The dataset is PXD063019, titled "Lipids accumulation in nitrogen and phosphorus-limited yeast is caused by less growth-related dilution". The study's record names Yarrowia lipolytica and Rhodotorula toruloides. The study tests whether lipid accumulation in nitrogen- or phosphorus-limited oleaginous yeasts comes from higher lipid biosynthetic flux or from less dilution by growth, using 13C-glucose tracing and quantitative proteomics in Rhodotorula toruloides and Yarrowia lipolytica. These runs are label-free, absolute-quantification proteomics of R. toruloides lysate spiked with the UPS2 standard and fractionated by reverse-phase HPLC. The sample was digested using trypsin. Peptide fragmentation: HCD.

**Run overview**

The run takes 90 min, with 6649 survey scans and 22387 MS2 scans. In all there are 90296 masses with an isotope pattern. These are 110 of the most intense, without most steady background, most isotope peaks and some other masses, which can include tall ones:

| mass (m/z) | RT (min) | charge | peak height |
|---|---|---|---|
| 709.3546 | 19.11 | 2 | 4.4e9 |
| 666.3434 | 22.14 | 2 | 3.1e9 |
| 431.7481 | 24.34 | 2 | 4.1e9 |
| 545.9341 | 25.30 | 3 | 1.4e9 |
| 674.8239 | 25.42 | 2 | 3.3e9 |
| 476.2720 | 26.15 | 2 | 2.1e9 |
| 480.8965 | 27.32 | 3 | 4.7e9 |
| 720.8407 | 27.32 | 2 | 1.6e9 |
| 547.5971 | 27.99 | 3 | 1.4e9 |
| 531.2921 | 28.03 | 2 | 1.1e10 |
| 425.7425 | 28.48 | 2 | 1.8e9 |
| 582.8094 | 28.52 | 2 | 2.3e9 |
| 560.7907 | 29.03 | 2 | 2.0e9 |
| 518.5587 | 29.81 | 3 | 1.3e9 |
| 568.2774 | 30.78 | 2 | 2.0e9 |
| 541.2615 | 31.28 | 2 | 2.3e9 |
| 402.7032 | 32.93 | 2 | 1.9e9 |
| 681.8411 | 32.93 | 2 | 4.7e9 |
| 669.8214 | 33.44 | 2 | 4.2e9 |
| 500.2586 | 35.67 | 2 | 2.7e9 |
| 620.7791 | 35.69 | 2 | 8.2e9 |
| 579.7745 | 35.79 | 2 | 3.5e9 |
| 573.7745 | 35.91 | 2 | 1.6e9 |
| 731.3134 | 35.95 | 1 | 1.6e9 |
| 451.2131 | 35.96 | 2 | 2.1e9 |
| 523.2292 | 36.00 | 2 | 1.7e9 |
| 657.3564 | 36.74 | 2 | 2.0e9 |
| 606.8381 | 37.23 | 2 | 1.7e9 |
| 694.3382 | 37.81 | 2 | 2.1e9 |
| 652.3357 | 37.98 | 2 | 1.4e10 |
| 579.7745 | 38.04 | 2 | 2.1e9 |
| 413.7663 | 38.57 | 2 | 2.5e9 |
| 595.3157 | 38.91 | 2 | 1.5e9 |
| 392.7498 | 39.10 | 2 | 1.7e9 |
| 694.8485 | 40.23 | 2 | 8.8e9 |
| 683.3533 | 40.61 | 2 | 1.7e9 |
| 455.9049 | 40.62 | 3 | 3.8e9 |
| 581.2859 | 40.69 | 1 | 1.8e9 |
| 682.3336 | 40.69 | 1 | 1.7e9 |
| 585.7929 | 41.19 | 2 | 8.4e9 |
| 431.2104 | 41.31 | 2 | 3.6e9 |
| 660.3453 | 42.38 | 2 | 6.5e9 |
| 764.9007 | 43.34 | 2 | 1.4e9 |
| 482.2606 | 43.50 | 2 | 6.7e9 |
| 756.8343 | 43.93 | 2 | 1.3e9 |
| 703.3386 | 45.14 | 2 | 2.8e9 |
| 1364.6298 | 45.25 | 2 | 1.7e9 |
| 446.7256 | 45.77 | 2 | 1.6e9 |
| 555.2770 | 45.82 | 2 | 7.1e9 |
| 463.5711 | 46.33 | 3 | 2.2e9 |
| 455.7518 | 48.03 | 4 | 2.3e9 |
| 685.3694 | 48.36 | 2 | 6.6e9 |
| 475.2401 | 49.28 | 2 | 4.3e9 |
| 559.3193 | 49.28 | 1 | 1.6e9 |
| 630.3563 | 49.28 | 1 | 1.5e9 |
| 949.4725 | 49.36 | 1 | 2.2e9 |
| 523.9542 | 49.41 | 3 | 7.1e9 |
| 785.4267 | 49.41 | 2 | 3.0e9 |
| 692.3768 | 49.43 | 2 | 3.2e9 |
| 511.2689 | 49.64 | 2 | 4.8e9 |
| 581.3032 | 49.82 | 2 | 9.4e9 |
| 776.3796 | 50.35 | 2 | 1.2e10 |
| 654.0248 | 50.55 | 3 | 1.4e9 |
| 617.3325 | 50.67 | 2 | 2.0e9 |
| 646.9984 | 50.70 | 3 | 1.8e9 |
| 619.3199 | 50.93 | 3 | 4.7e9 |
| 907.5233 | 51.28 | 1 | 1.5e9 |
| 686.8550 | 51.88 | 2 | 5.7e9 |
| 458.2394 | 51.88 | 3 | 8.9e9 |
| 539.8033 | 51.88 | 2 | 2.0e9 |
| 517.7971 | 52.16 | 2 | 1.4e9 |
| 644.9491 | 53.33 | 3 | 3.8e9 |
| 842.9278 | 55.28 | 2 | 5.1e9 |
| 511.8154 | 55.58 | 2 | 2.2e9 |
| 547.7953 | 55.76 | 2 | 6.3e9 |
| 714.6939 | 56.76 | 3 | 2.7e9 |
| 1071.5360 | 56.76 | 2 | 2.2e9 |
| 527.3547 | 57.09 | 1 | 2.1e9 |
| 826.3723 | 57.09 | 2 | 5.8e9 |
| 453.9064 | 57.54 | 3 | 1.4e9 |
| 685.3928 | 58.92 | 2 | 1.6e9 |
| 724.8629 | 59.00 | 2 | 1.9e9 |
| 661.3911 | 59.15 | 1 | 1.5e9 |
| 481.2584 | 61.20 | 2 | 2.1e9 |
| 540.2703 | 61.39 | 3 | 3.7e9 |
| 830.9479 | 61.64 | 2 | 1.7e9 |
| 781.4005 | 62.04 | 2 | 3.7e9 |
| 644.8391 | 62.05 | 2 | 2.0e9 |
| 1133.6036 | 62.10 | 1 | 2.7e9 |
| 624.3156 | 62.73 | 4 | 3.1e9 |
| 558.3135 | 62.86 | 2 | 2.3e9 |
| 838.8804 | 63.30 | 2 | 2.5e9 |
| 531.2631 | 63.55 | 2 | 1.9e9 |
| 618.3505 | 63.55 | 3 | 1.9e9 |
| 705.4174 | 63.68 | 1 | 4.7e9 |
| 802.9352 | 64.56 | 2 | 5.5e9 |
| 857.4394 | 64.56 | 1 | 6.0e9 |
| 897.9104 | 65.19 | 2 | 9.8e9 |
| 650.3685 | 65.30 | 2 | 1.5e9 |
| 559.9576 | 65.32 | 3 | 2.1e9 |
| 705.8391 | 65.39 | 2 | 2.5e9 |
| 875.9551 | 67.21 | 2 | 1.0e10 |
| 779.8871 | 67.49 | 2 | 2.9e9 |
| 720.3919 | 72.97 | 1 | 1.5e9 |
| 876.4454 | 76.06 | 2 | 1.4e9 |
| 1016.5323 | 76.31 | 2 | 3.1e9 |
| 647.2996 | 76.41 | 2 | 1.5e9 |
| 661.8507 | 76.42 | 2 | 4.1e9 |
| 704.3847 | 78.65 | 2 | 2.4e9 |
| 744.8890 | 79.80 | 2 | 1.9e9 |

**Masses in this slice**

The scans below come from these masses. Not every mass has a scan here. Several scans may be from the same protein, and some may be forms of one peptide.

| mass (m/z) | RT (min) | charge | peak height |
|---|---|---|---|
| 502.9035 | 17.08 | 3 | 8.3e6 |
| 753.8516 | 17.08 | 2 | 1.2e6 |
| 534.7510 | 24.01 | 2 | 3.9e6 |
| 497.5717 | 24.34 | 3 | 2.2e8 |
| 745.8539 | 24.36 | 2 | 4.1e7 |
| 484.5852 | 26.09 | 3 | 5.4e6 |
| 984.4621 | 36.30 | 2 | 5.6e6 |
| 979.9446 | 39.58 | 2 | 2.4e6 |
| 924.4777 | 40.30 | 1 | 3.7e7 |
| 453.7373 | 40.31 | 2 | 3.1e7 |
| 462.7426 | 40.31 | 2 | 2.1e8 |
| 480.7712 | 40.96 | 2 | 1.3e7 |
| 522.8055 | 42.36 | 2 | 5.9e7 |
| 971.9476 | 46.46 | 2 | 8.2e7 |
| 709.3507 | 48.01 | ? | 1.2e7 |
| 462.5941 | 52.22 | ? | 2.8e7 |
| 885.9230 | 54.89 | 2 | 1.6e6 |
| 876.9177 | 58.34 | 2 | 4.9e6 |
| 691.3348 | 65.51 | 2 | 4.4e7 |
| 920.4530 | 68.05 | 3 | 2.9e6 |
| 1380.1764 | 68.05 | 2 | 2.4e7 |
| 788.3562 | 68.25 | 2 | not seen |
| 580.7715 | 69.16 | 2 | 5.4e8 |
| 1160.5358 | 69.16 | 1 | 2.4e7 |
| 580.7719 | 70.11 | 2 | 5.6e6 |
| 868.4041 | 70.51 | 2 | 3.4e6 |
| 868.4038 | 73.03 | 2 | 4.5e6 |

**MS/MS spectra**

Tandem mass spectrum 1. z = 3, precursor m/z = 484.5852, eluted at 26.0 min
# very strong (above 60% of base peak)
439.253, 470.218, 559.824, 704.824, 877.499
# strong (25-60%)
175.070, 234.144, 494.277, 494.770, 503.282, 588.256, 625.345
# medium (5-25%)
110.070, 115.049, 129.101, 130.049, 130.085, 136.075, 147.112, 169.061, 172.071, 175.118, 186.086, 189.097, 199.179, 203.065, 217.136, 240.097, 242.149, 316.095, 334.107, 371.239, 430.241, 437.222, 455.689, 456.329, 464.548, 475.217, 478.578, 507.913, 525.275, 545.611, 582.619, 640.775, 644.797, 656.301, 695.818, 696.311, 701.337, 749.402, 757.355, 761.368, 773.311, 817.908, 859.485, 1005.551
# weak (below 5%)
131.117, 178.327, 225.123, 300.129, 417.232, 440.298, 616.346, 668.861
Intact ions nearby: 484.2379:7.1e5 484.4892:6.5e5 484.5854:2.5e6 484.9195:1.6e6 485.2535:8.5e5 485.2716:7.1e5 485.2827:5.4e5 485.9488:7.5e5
Sequences that fit:
1) DSMIQPVRPGHSK (prob. 99%)
Ions assigned: 110.070 [immonium H]; 129.101 [y1-H2O]; 130.085 [y1-NH3]; 147.112 [y1]; 175.070 [a2]; 203.065 [b2]; 234.144 [y2]; 242.149 [int. IQ]; 316.095 [b3-H2O]; 334.107 [b3]; 417.232 [y11^3+]; 439.253 [y8^2+]; 478.578 [p-H2O^3+]; 494.277 [y9-H2O^2+]; 494.770 [y9-NH3^2+]; 503.282 [y9^2+]; 525.275 [y5]; 559.824 [y10^2+]; 625.345 [y11^2+]; 668.861 [y12^2+]; 859.485 [y8-H2O]; 877.499 [y8]; 1005.551 [y9]

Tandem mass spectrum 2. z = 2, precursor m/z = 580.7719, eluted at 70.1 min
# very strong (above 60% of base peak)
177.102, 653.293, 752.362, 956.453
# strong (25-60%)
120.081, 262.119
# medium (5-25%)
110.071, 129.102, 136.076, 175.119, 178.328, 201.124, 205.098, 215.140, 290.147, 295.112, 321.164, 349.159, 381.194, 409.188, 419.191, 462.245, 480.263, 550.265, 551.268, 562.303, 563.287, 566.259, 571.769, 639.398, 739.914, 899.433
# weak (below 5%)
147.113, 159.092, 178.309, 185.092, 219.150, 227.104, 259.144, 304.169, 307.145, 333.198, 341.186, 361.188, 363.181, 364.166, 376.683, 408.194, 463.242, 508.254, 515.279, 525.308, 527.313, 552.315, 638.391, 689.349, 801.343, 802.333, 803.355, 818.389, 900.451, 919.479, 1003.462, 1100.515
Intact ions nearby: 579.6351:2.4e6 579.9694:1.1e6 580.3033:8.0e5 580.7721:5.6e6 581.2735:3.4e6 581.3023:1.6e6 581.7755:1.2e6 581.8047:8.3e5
Sequences that fit:
1) GFGFVSFEDR (prob. 99%)
Ions assigned: 120.081 [immonium F]; 175.119 [y1]; 177.102 [a2]; 205.098 [b2]; 262.119 [b3]; 290.147 [y2]; 304.169 [int. GFV]; 376.683 [y6^2+]; 381.194 [a4]; 409.188 [b4]; 419.191 [y3]; 480.263 [a5]; 508.254 [b5]; 566.259 [y4]; 571.769 [p-H2O^2+]; 653.293 [y5]; 752.362 [y6]; 899.433 [y7]; 956.453 [y8]

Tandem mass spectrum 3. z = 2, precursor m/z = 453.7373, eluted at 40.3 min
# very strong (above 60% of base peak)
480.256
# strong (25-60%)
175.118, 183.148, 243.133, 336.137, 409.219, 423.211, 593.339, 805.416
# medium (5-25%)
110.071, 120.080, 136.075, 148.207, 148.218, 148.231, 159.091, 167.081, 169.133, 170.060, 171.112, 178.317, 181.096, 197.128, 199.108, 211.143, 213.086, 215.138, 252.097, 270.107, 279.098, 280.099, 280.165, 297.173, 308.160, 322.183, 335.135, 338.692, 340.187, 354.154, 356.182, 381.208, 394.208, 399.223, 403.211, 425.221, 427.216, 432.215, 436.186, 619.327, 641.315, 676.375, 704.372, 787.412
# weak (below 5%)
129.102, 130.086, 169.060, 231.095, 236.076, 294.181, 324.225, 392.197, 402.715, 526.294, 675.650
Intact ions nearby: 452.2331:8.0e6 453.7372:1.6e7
Sequences that fit:
1) TET[Dehydrated]LASFR (prob. 80%)
2) TE[Dehydrated]TLASFR (prob. 5%)
Same sequence; the site is what is uncertain.
Ions assigned for the first candidate: 120.080 [immonium F]; 175.118 [y1]; 213.086 [b2-H2O]; 231.095 [b2]; 297.173 [y5^2+]; 322.183 [y2]; 338.692 [y6^2+]; 392.197 [y3-NH3]; 394.208 [y7-H2O^2+]; 399.223 [a4]; 403.211 [y7^2+]; 409.219 [y3]; 427.216 [b4]; 480.256 [y4]; 593.339 [y5]; 676.375 [y6]; 787.412 [y7-H2O]; 805.416 [y7]

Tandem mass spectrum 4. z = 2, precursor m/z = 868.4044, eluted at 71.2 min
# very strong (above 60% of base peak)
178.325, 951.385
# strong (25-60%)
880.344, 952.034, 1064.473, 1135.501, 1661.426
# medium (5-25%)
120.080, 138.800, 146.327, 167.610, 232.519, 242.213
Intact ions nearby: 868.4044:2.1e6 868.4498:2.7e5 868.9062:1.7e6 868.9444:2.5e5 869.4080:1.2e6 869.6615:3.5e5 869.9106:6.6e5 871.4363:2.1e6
Sequences that fit:
1) EGFGPLAIATDDEGSEK (prob. 90%)
Ions assigned: 120.080 [immonium F]; 880.344 [y8]; 951.385 [y9]; 1064.473 [y10]; 1135.501 [y11]

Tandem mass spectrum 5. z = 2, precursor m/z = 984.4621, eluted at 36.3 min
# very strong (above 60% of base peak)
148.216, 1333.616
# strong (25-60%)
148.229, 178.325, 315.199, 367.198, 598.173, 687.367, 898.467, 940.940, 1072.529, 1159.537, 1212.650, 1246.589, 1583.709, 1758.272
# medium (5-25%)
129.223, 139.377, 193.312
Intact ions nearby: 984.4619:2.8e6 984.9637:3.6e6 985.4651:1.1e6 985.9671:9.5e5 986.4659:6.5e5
Sequences that fit:
1) SPSLSYSSSSSPNPTSSPAK (prob. 90%)
Ions assigned: 315.199 [y3]; 367.198 [b4-H2O]; 687.367 [y7]; 898.467 [y9]; 940.940 [y19^2+]; 1072.529 [y11]; 1159.537 [y12]; 1246.589 [y13]; 1333.616 [y14]; 1583.709 [y16]

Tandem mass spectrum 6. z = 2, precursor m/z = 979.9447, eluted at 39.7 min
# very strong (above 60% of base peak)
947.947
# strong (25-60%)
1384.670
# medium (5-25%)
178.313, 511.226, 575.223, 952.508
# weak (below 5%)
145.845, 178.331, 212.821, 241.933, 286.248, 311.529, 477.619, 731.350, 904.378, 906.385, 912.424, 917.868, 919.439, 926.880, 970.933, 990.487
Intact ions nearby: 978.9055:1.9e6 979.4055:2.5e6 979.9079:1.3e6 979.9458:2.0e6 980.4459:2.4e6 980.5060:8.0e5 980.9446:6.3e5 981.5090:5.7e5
Sequences that fit:
1) [Acetyl]-M[Oxidation]NRDPPAEAPPAYGMQR (prob. 60%)
2) none of these (prob. 40%)
Ions assigned: 511.226 [b4-CH4SO]; 575.223 [b4]; 919.439 [y8]; 947.947 [p-CH4SO^2+]; 970.933 [p-H2O^2+]; 990.487 [y9]; 1384.670 [y13]

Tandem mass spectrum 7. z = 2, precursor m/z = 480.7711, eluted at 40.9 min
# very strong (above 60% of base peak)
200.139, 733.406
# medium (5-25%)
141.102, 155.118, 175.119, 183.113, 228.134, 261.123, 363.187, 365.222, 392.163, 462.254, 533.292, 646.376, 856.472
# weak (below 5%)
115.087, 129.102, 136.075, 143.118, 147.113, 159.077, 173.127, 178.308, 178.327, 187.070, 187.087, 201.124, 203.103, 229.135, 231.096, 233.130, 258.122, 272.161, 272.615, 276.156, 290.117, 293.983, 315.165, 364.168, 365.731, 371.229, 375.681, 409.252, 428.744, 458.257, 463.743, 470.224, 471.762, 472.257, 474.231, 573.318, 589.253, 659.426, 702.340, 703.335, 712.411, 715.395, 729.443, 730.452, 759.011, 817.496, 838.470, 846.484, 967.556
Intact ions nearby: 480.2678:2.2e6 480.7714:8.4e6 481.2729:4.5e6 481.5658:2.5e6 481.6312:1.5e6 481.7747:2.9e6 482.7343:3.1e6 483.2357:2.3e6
Sequences that fit:
1) NISLAVSEK (prob. 99%)
Ions assigned: 129.102 [y1-H2O]; 147.113 [y1]; 173.127 [int. IS-CO]; 183.113 [int. IS-H2O]; 200.139 [a2]; 201.124 [int. IS]; 228.134 [b2]; 272.161 [int. SLA]; 276.156 [y2]; 315.165 [b3]; 363.187 [y3]; 371.229 [int. SLAV]; 462.254 [y4]; 471.762 [p-H2O^2+]; 472.257 [p-NH3^2+]; 533.292 [y5]; 646.376 [y6]; 715.395 [y7-H2O]; 733.406 [y7]; 846.484 [y8]

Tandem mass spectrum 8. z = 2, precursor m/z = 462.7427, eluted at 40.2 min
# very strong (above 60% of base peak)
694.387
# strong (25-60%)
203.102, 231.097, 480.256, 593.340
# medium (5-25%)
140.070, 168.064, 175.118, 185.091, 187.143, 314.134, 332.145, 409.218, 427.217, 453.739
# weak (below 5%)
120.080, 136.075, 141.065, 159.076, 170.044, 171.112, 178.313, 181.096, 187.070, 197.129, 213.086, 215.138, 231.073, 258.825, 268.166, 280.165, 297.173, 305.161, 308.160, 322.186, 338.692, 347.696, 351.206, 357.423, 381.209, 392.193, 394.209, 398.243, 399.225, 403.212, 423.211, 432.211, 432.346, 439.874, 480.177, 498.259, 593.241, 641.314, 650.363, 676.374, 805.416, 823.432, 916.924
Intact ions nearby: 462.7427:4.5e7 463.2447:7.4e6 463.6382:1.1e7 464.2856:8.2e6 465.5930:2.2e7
Sequences that fit:
1) TETLASFR (prob. 99%)
Ions assigned: 120.080 [immonium F]; 141.065 [int. AS-H2O]; 159.076 [int. AS]; 175.118 [y1]; 187.143 [int. TL-CO]; 197.129 [int. TL-H2O]; 203.102 [a2]; 213.086 [b2-H2O]; 215.138 [int. TL]; 231.097 [b2]; 297.173 [y5^2+]; 305.161 [y2-NH3]; 314.134 [b3-H2O]; 322.186 [y2]; 332.145 [b3]; 338.692 [y6-H2O^2+]; 347.696 [y6^2+]; 392.193 [y3-NH3]; 403.212 [y7-H2O^2+]; 409.218 [y3]; 427.217 [b4-H2O]; 453.739 [p-H2O^2+]; 480.256 [y4]; 498.259 [b5-H2O]; 593.340 [y5]; 676.374 [y6-H2O]; 694.387 [y6]; 805.416 [y7-H2O]; 823.432 [y7]

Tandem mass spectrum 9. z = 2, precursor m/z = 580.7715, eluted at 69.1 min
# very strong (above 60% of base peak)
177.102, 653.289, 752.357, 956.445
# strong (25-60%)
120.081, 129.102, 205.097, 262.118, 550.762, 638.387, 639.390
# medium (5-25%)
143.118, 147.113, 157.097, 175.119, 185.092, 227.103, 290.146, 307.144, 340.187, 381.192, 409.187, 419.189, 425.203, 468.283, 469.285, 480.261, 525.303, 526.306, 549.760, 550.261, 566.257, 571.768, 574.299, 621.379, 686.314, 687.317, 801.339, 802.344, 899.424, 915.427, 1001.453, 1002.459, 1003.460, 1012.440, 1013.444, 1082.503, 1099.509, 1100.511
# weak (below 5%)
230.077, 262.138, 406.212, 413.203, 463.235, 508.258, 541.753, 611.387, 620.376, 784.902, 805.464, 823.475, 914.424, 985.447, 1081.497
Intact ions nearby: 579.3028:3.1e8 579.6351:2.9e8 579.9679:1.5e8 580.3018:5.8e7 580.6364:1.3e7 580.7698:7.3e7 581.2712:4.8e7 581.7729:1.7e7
The same precursor as scan 2. Recurring here: scan 2's y1, y2, y3, y4, y5, y6, y7 and y8.
Sequences that fit:
1) GFGFVSFEDR (prob. 99%)
Ions assigned: 120.081 [immonium F]; 175.119 [y1]; 177.102 [a2]; 205.097 [b2]; 262.118 [b3]; 290.146 [y2]; 381.192 [a4]; 409.187 [b4]; 419.189 [y3]; 480.261 [a5]; 508.258 [b5]; 566.257 [y4]; 571.768 [p-H2O^2+]; 653.289 [y5]; 752.357 [y6]; 899.424 [y7]; 956.445 [y8]
Probable second peptide in the scan: GLKPEIPSLDNFYDK (3+, m/z 579.30): 147.113 [y1]; 262.138 [y2]; 425.203 [y3]; 525.303 [b5]; 638.387 [b6]; 686.314 [y5]; 801.339 [y6]; 914.424 [y7]; 1001.453 [y8]

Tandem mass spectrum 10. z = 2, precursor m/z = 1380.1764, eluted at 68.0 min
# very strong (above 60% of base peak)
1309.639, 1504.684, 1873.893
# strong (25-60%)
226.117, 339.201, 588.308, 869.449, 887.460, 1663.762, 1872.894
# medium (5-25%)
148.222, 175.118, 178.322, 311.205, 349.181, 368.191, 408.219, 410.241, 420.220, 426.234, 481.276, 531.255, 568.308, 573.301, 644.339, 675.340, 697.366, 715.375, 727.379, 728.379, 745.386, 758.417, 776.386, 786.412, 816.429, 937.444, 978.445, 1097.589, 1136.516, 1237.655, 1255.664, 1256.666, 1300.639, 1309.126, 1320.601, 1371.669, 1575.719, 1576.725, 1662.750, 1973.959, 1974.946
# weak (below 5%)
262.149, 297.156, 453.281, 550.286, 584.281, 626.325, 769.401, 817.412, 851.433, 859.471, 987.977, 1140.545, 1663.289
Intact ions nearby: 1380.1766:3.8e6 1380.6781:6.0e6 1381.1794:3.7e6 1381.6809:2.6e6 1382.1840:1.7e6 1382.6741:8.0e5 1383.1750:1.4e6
Sequences that fit:
1) AAPQISFATPISAPSPSSASDTSPAASSR (prob. 99%)
Ions assigned: 175.118 [y1]; 226.117 [int. PQ]; 262.149 [y2]; 297.156 [int. APQ]; 339.201 [int. PQI]; 349.181 [y3]; 368.191 [b4]; 410.241 [int. APQI]; 420.220 [y4]; 426.234 [int. PQIS]; 453.281 [a5]; 481.276 [b5]; 568.308 [b6]; 573.301 [int. PQISF]; 588.308 [y6]; 644.339 [int. PQISFA]; 675.340 [y7]; 697.366 [b7-H2O]; 715.375 [b7]; 758.417 [a8]; 776.386 [y8]; 786.412 [b8]; 869.449 [b9-H2O]; 887.460 [b9]; 978.445 [y10]; 1097.589 [b11]; 1136.516 [y12]; 1237.655 [b13-H2O]; 1255.664 [b13]; 1256.666 [b13 M+1]; 1309.126 [y27^2+]; 1320.601 [y14]; 1371.669 [p-NH3^2+]; 1504.684 [y16]; 1575.719 [y17]; 1576.725 [y17 M+1]; 1662.750 [y18]; 1663.762 [y18 M+1]; 1872.894 [y20]; 1873.893 [y20 M+1]

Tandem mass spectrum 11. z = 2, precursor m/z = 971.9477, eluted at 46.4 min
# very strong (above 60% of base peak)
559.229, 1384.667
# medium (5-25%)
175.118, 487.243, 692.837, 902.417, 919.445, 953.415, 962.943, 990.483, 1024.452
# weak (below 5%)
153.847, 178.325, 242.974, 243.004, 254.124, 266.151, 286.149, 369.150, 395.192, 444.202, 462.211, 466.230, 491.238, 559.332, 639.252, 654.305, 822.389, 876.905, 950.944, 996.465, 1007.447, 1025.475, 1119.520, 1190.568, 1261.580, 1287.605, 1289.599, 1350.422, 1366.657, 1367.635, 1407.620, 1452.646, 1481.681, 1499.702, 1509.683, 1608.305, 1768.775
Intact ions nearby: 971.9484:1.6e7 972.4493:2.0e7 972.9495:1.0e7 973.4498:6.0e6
Sequences that fit:
1) [Acetyl]-MNRDPPAEAPPAYGMQR (prob. 99%)
Ions assigned: 175.118 [y1]; 266.151 [int. PPA]; 286.149 [y2-NH3]; 395.192 [int. PPAE]; 444.202 [b3]; 466.230 [int. PPAEA]; 491.238 [y4]; 559.229 [b4]; 639.252 [b5-NH3]; 654.305 [y5]; 692.837 [y13^2+]; 822.389 [y7]; 876.905 [y16-NH3^2+]; 902.417 [y8-NH3]; 919.445 [y8]; 953.415 [b8]; 962.943 [p-H2O^2+]; 990.483 [y9]; 1024.452 [b9]; 1119.520 [y10]; 1190.568 [y11]; 1287.605 [y12]; 1289.599 [b12]; 1366.657 [y13-H2O]; 1367.635 [y13-NH3]; 1384.667 [y13]; 1452.646 [b13]; 1481.681 [y14-H2O]; 1499.702 [y14]; 1509.683 [b14]; 1768.775 [b16]

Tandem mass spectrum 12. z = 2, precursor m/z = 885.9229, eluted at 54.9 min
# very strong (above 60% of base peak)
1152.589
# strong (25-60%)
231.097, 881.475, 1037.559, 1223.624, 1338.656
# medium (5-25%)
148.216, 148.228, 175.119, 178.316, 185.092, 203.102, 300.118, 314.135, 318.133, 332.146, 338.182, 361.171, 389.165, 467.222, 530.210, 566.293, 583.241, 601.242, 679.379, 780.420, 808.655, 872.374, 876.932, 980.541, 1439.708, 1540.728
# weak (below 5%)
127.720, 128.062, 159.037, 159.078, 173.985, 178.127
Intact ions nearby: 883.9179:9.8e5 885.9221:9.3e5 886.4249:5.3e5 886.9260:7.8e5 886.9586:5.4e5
Sequences that fit:
1) TETTDAN[Deamidated]GVTTIVEYR (prob. 99%)
Ions assigned: 175.119 [y1]; 203.102 [a2]; 231.097 [b2]; 314.135 [b3-H2O]; 332.146 [b3]; 338.182 [y2]; 389.165 [int. TTDA]; 467.222 [y3]; 530.210 [b5-H2O]; 566.293 [y4]; 601.242 [b6-H2O]; 679.379 [y5]; 780.420 [y6]; 872.374 [b9-H2O]; 881.475 [y7]; 980.541 [y8]; 1037.559 [y9]; 1152.589 [y10]; 1223.624 [y11]; 1338.656 [y12]; 1439.708 [y13]; 1540.728 [y14]

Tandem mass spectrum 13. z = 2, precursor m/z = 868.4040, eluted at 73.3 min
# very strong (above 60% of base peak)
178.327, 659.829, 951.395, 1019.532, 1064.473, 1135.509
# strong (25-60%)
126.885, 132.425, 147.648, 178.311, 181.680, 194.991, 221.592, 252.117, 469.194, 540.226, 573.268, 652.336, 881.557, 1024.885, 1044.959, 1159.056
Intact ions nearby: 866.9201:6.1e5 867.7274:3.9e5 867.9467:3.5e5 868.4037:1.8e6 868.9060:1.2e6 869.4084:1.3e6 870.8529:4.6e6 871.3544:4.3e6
The same precursor as scan 4, but 2 min later. Shared peaks include scan 4's y9, y10 and y11.
Sequences that fit:
1) EGFGPLAIATDDEGSEK (prob. 60%)
2) none of these (prob. 40%)
Ions assigned: 951.395 [y9]; 1064.473 [y10]; 1135.509 [y11]

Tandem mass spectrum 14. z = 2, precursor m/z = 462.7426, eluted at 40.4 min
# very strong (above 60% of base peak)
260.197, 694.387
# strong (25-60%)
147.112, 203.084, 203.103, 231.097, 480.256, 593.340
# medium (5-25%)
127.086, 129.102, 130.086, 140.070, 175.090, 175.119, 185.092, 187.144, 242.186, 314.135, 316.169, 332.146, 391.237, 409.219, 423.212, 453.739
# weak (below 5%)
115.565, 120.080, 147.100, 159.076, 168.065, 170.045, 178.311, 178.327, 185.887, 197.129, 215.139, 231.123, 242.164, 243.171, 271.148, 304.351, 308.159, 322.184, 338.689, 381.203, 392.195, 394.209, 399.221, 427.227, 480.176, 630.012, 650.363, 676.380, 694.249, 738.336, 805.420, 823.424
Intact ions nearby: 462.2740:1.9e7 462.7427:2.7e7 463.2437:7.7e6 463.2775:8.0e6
Same precursor as scan 8 and at about the same time. Shared peaks include that scan's b3, y1, y2, y3, y4, y5, y6 and y7.
Sequences that fit:
1) TETLASFR (prob. 99%)
Ions assigned: 120.080 [immonium F]; 159.076 [int. AS]; 175.119 [y1]; 187.144 [int. TL-CO]; 197.129 [int. TL-H2O]; 203.103 [a2]; 215.139 [int. TL]; 231.097 [b2]; 314.135 [b3-H2O]; 322.184 [y2]; 332.146 [b3]; 338.689 [y6-H2O^2+]; 392.195 [y3-NH3]; 409.219 [y3]; 453.739 [p-H2O^2+]; 480.256 [y4]; 593.340 [y5]; 676.380 [y6-H2O]; 694.387 [y6]; 805.420 [y7-H2O]; 823.424 [y7]

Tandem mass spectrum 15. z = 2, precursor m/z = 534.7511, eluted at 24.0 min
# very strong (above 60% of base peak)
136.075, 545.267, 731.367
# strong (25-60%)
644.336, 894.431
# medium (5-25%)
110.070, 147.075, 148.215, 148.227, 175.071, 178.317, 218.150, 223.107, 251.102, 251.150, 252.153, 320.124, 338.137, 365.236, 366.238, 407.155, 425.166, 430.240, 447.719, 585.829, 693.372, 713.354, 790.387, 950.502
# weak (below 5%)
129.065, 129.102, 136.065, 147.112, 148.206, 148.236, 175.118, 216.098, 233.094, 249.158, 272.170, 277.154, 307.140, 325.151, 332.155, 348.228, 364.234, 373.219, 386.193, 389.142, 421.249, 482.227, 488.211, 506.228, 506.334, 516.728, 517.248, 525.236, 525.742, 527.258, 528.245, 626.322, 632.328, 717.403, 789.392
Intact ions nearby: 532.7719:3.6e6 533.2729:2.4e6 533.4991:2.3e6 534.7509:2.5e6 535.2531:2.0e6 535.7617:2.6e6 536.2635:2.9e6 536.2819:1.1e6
Sequences that fit:
1) SSYSVN[Deamidated]GTPR (prob. 99%)
Ions assigned: 136.075 [immonium Y]; 147.075 [a2]; 175.071 [b2]; 175.118 [y1]; 223.107 [int. SY-CO]; 233.094 [int. SY-H2O]; 251.102 [int. SY]; 272.170 [y2]; 320.124 [b3-H2O]; 338.137 [b3]; 373.219 [y3]; 407.155 [b4-H2O]; 425.166 [b4]; 430.240 [y4]; 447.719 [y8^2+]; 482.227 [y9-H2O^2+]; 506.228 [b5-H2O]; 525.742 [p-H2O^2+]; 527.258 [y5-H2O]; 528.245 [y5-NH3]; 545.267 [y5]; 626.322 [y6-H2O]; 644.336 [y6]; 713.354 [y7-H2O]; 731.367 [y7]; 894.431 [y8]

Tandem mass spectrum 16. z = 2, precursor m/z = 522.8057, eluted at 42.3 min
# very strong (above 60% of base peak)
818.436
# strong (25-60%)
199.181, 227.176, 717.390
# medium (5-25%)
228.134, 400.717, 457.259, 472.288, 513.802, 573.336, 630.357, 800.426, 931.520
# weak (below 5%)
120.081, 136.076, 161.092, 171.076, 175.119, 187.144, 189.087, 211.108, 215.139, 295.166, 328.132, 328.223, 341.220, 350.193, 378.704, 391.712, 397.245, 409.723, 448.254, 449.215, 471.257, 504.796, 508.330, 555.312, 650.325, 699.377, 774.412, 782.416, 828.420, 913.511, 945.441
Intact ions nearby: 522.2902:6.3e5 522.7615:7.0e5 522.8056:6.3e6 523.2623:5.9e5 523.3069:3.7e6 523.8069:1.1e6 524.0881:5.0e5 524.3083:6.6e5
Sequences that fit:
1) ILTSGTPSLR (prob. 99%)
Ions assigned: 161.092 [int. TS-CO]; 171.076 [int. TS-H2O]; 175.119 [y1]; 187.144 [int. LT-CO]; 189.087 [int. TS]; 199.181 [a2]; 215.139 [int. LT]; 227.176 [b2]; 328.223 [b3]; 350.193 [y7-H2O^2+]; 397.245 [b4-H2O]; 400.717 [y8-H2O^2+]; 409.723 [y8^2+]; 457.259 [y9-H2O^2+]; 472.288 [y4]; 513.802 [p-H2O^2+]; 555.312 [b6-H2O]; 630.357 [y6]; 699.377 [y7-H2O]; 717.390 [y7]; 800.426 [y8-H2O]; 818.436 [y8]; 913.511 [y9-H2O]; 931.520 [y9]

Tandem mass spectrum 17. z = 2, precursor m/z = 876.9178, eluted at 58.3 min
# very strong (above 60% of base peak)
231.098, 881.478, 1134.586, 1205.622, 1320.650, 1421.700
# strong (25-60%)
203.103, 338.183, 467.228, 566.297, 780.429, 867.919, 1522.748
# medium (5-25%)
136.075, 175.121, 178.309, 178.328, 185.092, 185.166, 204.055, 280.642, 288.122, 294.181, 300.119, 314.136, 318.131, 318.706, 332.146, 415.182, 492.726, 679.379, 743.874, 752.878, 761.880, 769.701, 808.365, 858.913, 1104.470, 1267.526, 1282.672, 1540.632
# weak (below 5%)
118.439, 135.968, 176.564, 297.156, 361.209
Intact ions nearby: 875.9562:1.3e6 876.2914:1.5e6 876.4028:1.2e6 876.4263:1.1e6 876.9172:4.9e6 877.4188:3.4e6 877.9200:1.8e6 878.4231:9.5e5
Relative to scan 12, the neutral mass is about 18.01 Da lighter. Recurring here: scan 12's b3, y1, y2, y3, y4, y5, y6 and y7. Moved by the same mass: scan 12's y10 to 1134.586, y11 to 1205.622, y12 to 1320.650, y13 to 1421.700, y14 to 1522.748.
Sequences that fit:
1) TETTDAN[Ammonia-loss]GVTTIVEYR (prob. 70%)
2) none of these (prob. 30%)
Ions assigned: 136.075 [immonium Y]; 175.121 [y1]; 203.103 [a2]; 231.098 [b2]; 288.122 [int. TDA]; 300.119 [int. TTD-H2O]; 314.136 [b3-H2O]; 318.131 [int. TTD]; 332.146 [b3]; 338.183 [y2]; 415.182 [b4-H2O]; 467.228 [y3]; 566.297 [y4]; 679.379 [y5]; 752.878 [y14-H2O^2+]; 761.880 [y14^2+]; 780.429 [y6]; 867.919 [p-H2O^2+]; 881.478 [y7]; 1134.586 [y10]; 1205.622 [y11]; 1320.650 [y12]; 1421.700 [y13]; 1522.748 [y14]

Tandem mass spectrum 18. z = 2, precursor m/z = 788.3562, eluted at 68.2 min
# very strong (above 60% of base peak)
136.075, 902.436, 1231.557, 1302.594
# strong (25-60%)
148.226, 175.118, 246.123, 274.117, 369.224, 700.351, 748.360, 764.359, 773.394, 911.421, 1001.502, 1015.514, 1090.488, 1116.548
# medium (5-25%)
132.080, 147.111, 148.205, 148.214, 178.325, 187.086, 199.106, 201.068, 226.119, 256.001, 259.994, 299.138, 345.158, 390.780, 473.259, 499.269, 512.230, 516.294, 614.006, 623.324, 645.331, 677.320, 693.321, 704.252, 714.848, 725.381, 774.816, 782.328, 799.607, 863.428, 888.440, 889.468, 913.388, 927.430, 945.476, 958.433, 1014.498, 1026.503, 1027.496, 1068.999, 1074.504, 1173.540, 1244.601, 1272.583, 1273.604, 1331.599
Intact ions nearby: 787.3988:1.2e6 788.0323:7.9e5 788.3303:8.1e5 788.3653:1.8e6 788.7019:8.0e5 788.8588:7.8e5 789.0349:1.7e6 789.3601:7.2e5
Sequences that fit:
1) SWADDVEGAEFPPR (prob. 99%)
Ions assigned: 175.118 [y1]; 246.123 [a2]; 274.117 [b2]; 345.158 [b3]; 369.224 [y3]; 499.269 [y4-NH3]; 516.294 [y4]; 645.331 [y5]; 773.394 [y7]; 902.436 [y8]; 1001.502 [y9]; 1231.557 [y11]; 1302.594 [y12]

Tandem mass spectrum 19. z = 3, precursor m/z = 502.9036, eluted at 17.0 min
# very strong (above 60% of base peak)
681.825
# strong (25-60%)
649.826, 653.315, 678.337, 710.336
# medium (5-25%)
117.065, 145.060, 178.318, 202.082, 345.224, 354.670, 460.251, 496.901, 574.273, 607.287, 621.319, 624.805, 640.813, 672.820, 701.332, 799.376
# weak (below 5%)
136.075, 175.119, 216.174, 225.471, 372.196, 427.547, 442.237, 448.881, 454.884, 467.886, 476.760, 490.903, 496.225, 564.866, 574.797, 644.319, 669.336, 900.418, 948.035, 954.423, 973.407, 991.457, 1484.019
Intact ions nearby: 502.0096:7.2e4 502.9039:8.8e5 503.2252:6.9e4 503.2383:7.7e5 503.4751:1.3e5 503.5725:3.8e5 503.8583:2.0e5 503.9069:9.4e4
Sequences that fit:
1) SGGGTRPGETM[Oxidation]N[Deamidated]GLR (prob. 99%)
Ions assigned: 117.065 [a2]; 145.060 [b2]; 175.119 [y1]; 202.082 [b3]; 345.224 [y3]; 354.670 [y6^2+]; 372.196 [int. GGTR]; 454.884 [y13^3+]; 460.251 [y4]; 496.225 [y9^2+]; 496.901 [p-H2O^3+]; 574.273 [y10^2+]; 607.287 [y5]; 621.319 [y12-CH4SO^2+]; 624.805 [y11^2+]; 649.826 [y13-CH4SO^2+]; 653.315 [y12^2+]; 672.820 [y13-H2O^2+]; 678.337 [y14-CH4SO^2+]; 681.825 [y13^2+]; 701.332 [y14-H2O^2+]; 710.336 [y14^2+]; 799.376 [b9]; 900.418 [b10]; 991.457 [y9]

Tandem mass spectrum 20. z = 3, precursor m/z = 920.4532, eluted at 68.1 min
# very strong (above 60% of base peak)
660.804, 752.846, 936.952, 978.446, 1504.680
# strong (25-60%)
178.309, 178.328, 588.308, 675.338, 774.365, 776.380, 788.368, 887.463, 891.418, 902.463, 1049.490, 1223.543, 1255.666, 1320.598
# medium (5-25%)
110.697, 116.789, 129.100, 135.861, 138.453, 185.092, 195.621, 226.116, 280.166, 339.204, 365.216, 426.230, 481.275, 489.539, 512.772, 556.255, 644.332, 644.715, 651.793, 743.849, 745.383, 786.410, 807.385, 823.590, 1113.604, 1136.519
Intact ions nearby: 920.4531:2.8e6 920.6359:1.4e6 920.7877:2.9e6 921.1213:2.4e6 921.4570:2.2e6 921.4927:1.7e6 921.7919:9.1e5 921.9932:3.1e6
The same neutral mass as scan 10, in a different charge state and at about the same time. The peaks in common include that scan's b13, y6, y7, y8, y10, y12, y14 and y16.
Sequences that fit:
1) AAPQISFATPISAPSPSSASDTSPAASSR (prob. 99%)
Ions assigned: 185.092 [int. PS]; 226.116 [int. PQ]; 339.204 [int. PQI]; 426.230 [int. PQIS]; 481.275 [b5]; 588.308 [y6]; 651.793 [y14-H2O^2+]; 660.804 [y14^2+]; 675.338 [y7]; 743.849 [y16-H2O^2+]; 752.846 [y16^2+]; 776.380 [y8]; 786.410 [b8]; 788.368 [y17^2+]; 887.463 [b9]; 891.418 [y9]; 936.952 [y20^2+]; 978.446 [y10]; 1049.490 [y11]; 1136.519 [y12]; 1223.543 [y13]; 1255.666 [b13]; 1320.598 [y14]; 1504.680 [y16]

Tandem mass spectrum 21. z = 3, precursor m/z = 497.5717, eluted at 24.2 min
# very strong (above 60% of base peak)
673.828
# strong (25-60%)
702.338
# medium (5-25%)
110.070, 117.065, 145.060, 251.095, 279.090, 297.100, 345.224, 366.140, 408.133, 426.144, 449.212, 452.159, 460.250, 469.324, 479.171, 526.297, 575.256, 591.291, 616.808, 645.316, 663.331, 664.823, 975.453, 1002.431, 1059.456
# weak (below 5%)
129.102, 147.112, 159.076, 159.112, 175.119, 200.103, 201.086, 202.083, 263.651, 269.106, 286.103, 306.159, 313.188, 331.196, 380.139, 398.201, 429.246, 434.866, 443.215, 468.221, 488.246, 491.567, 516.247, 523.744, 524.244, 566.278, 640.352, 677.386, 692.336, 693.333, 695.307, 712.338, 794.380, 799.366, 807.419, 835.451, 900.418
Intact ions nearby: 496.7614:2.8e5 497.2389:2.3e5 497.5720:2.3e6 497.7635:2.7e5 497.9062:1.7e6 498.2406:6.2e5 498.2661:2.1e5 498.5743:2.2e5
Compared with scan 19, the neutral mass is about 16.00 Da lighter. Shared peaks include scan 19's b2, b3, b9, b10, y1, y3 and y4. Moved by the same mass, divided by the ion's charge: scan 19's y5 to 591.291, y9 to 975.453, y10^2+ to 566.278, y11^2+ to 616.808, y12^2+ to 645.316.
Sequences that fit:
1) SGGGTRPGETMN[Deamidated]GLR (prob. 99%)
Ions assigned: 117.065 [a2]; 145.060 [b2]; 159.076 [int. GT]; 175.119 [y1]; 202.083 [b3]; 345.224 [y3]; 460.250 [y4]; 491.567 [p-H2O^3+]; 516.247 [b6]; 566.278 [y10^2+]; 591.291 [y5]; 616.808 [y11^2+]; 645.316 [y12^2+]; 664.823 [y13-H2O^2+]; 673.828 [y13^2+]; 692.336 [y6]; 693.333 [y14-H2O^2+]; 702.338 [y14^2+]; 799.366 [b9]; 900.418 [b10]; 975.453 [y9]

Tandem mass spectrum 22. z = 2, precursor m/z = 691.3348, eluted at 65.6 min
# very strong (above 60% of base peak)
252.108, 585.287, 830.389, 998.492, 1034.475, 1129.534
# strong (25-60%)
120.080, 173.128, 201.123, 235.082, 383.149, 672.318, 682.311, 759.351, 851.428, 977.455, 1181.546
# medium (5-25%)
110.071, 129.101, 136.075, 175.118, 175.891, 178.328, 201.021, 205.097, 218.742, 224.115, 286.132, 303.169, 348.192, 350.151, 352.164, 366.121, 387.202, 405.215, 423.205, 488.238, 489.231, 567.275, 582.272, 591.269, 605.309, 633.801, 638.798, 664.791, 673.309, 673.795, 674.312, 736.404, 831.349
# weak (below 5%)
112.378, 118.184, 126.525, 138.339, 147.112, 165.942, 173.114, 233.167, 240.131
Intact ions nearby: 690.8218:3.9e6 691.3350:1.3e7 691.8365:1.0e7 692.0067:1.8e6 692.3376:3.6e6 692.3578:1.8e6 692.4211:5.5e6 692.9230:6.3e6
Sequences that fit:
1) SLFGFASSPPDEK (prob. 99%)
Ions assigned: 120.080 [immonium F]; 129.101 [y1-H2O]; 147.112 [y1]; 173.128 [a2]; 201.123 [b2]; 205.097 [int. FG]; 348.192 [b3]; 352.164 [int. FGF]; 387.202 [b4-H2O]; 405.215 [b4]; 423.205 [int. FGFA]; 488.238 [y4]; 489.231 [y9^2+]; 567.275 [y5-H2O]; 582.272 [y11-H2O^2+]; 585.287 [y5]; 605.309 [b6-H2O]; 672.318 [y6]; 759.351 [y7]; 830.389 [y8]; 977.455 [y9]; 1034.475 [y10]; 1181.546 [y11]

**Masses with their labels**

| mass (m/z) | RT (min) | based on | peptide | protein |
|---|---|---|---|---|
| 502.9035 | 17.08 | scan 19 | SGGGTRPGETM[Oxidation]N[Deamidated]GLR | TIF35 |
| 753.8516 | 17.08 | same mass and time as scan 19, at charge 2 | SGGGTRPGETM[Oxidation]N[Deamidated]GLR | TIF35 |
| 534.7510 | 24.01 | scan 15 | SSYSVN[Deamidated]GTPR | Kinetochore protein SPC25 (A0A061B644) |
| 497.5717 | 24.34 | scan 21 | SGGGTRPGETMN[Deamidated]GLR | TIF35 |
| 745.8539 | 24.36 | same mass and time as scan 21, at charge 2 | SGGGTRPGETMN[Deamidated]GLR | TIF35 |
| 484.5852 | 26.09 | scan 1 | DSMIQPVRPGHSK | BY PROTMAP: gi|472582291|gb|EMS19983.1| DUF1630 family protein [Rhodosporidium toruloides NP11] gi|647400196|emb|CDR45468.1| RHTO0S11e00540g1_1 [Rhodosporidium toruloides] (A0A0K3CAY3) |
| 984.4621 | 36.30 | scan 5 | SPSLSYSSSSSPNPTSSPAK | BY PROTMAP: gi|472582291|gb|EMS19983.1| DUF1630 family protein [Rhodosporidium toruloides NP11] gi|647400196|emb|CDR45468.1| RHTO0S11e00540g1_1 [Rhodosporidium toruloides] (A0A0K3CAY3) |
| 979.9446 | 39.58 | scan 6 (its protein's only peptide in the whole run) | [Acetyl]-M[Oxidation]NRDPPAEAPPAYGMQR (uncertain) | Uncharacterized protein (A0A2T0A4U0), if the peptide is right (rests on one peptide) |
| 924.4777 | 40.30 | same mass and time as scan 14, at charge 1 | TETLASFR | Chaps family protein (A0A0K3CBT8) |
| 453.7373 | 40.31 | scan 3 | TET[Dehydrated]LASFR (site uncertain) | Chaps family protein (A0A0K3CBT8) |
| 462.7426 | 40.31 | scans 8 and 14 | TETLASFR | Chaps family protein (A0A0K3CBT8) |
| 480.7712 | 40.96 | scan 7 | NISLAVSEK | BY PROTMAP: gi|472581160|gb|EMS18909.1| nuclear pore complex protein Nup214 [Rhodosporidium toruloides NP11] gi|647402806|emb|CDR49007.1| RHTO0S22e01134g1_1 [Rhodosporidium toruloides] (A0A0K3CN15) |
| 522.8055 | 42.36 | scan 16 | ILTSGTPSLR | Kinetochore protein SPC25 (A0A061B644) |
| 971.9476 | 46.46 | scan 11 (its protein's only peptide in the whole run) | [Acetyl]-MNRDPPAEAPPAYGMQR | Uncharacterized protein (A0A2T0A4U0) (rests on one peptide) |
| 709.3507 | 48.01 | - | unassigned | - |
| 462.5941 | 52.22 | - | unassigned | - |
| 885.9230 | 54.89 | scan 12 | TETTDAN[Deamidated]GVTTIVEYR | TIF35 |
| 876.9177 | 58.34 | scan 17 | TETTDAN[Ammonia-loss]GVTTIVEYR (uncertain) | TIF35, if the peptide is right |
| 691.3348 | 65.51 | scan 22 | SLFGFASSPPDEK | BY PROTMAP: gi|472581160|gb|EMS18909.1| nuclear pore complex protein Nup214 [Rhodosporidium toruloides NP11] gi|647402806|emb|CDR49007.1| RHTO0S22e01134g1_1 [Rhodosporidium toruloides] (A0A0K3CN15) |
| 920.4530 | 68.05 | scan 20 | AAPQISFATPISAPSPSSASDTSPAASSR | BY PROTMAP: gi|472581160|gb|EMS18909.1| nuclear pore complex protein Nup214 [Rhodosporidium toruloides NP11] gi|647402806|emb|CDR49007.1| RHTO0S22e01134g1_1 [Rhodosporidium toruloides] (A0A0K3CN15) |
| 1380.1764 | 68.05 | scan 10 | AAPQISFATPISAPSPSSASDTSPAASSR | BY PROTMAP: gi|472581160|gb|EMS18909.1| nuclear pore complex protein Nup214 [Rhodosporidium toruloides NP11] gi|647402806|emb|CDR49007.1| RHTO0S22e01134g1_1 [Rhodosporidium toruloides] (A0A0K3CN15) |
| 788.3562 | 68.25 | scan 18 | SWADDVEGAEFPPR | TIF35 |
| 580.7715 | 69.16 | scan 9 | GFGFVSFEDR | TIF35 |
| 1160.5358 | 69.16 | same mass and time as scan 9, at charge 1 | GFGFVSFEDR | TIF35 |
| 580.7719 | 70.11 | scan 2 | GFGFVSFEDR | TIF35 |
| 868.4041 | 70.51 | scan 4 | EGFGPLAIATDDEGSEK | Chaps family protein (A0A0K3CBT8) |
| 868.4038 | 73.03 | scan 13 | EGFGPLAIATDDEGSEK (uncertain) | Chaps family protein (A0A0K3CBT8), if the peptide is right |

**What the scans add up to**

- Scans 1 and 5: 2 peptides of BY PROTMAP: gi|472582291|gb|EMS19983.1| DUF1630 family protein [Rhodosporidium toruloides NP11] gi|647400196|emb|CDR45468.1| RHTO0S11e00540g1_1 [Rhodosporidium toruloides] (FGENESH: predicted gene_3.17, A0A0K3CAY3). These scans cover residues 55-67 and 497-516 of its 796 residues.
- Scans 2, 9, 12, 18, 19 and 21: 4 peptides of Eukaryotic translation initiation factor 3 subunit G (TIF35, A0A061ADG0). These scans cover residues 6-35, 182-196 and 249-258 of its 296 residues. Scan 17 may belong here too.
- Scans 3, 4, 8 and 14: 2 peptides of Chaps family protein (FGENESH: predicted gene_3.645, A0A0K3CBT8). These scans cover residues 24-31 and 469-485 of its 764 residues. Scan 13 may belong here too.
- Scans 7, 10, 20 and 22: 3 peptides of BY PROTMAP: gi|472581160|gb|EMS18909.1| nuclear pore complex protein Nup214 [Rhodosporidium toruloides NP11] gi|647402806|emb|CDR49007.1| RHTO0S22e01134g1_1 [Rhodosporidium toruloides] (FGENESH: predicted gene_15.166, A0A0K3CN15). These scans cover residues 1155-1167, 1649-1657 and 1929-1957 of its 2160 residues.
- Scans 15 and 16: 2 peptides of Kinetochore protein SPC25 (RHTO0S_10e03708g, A0A061B644). These scans cover residues 18-27 and 33-42 of its 329 residues.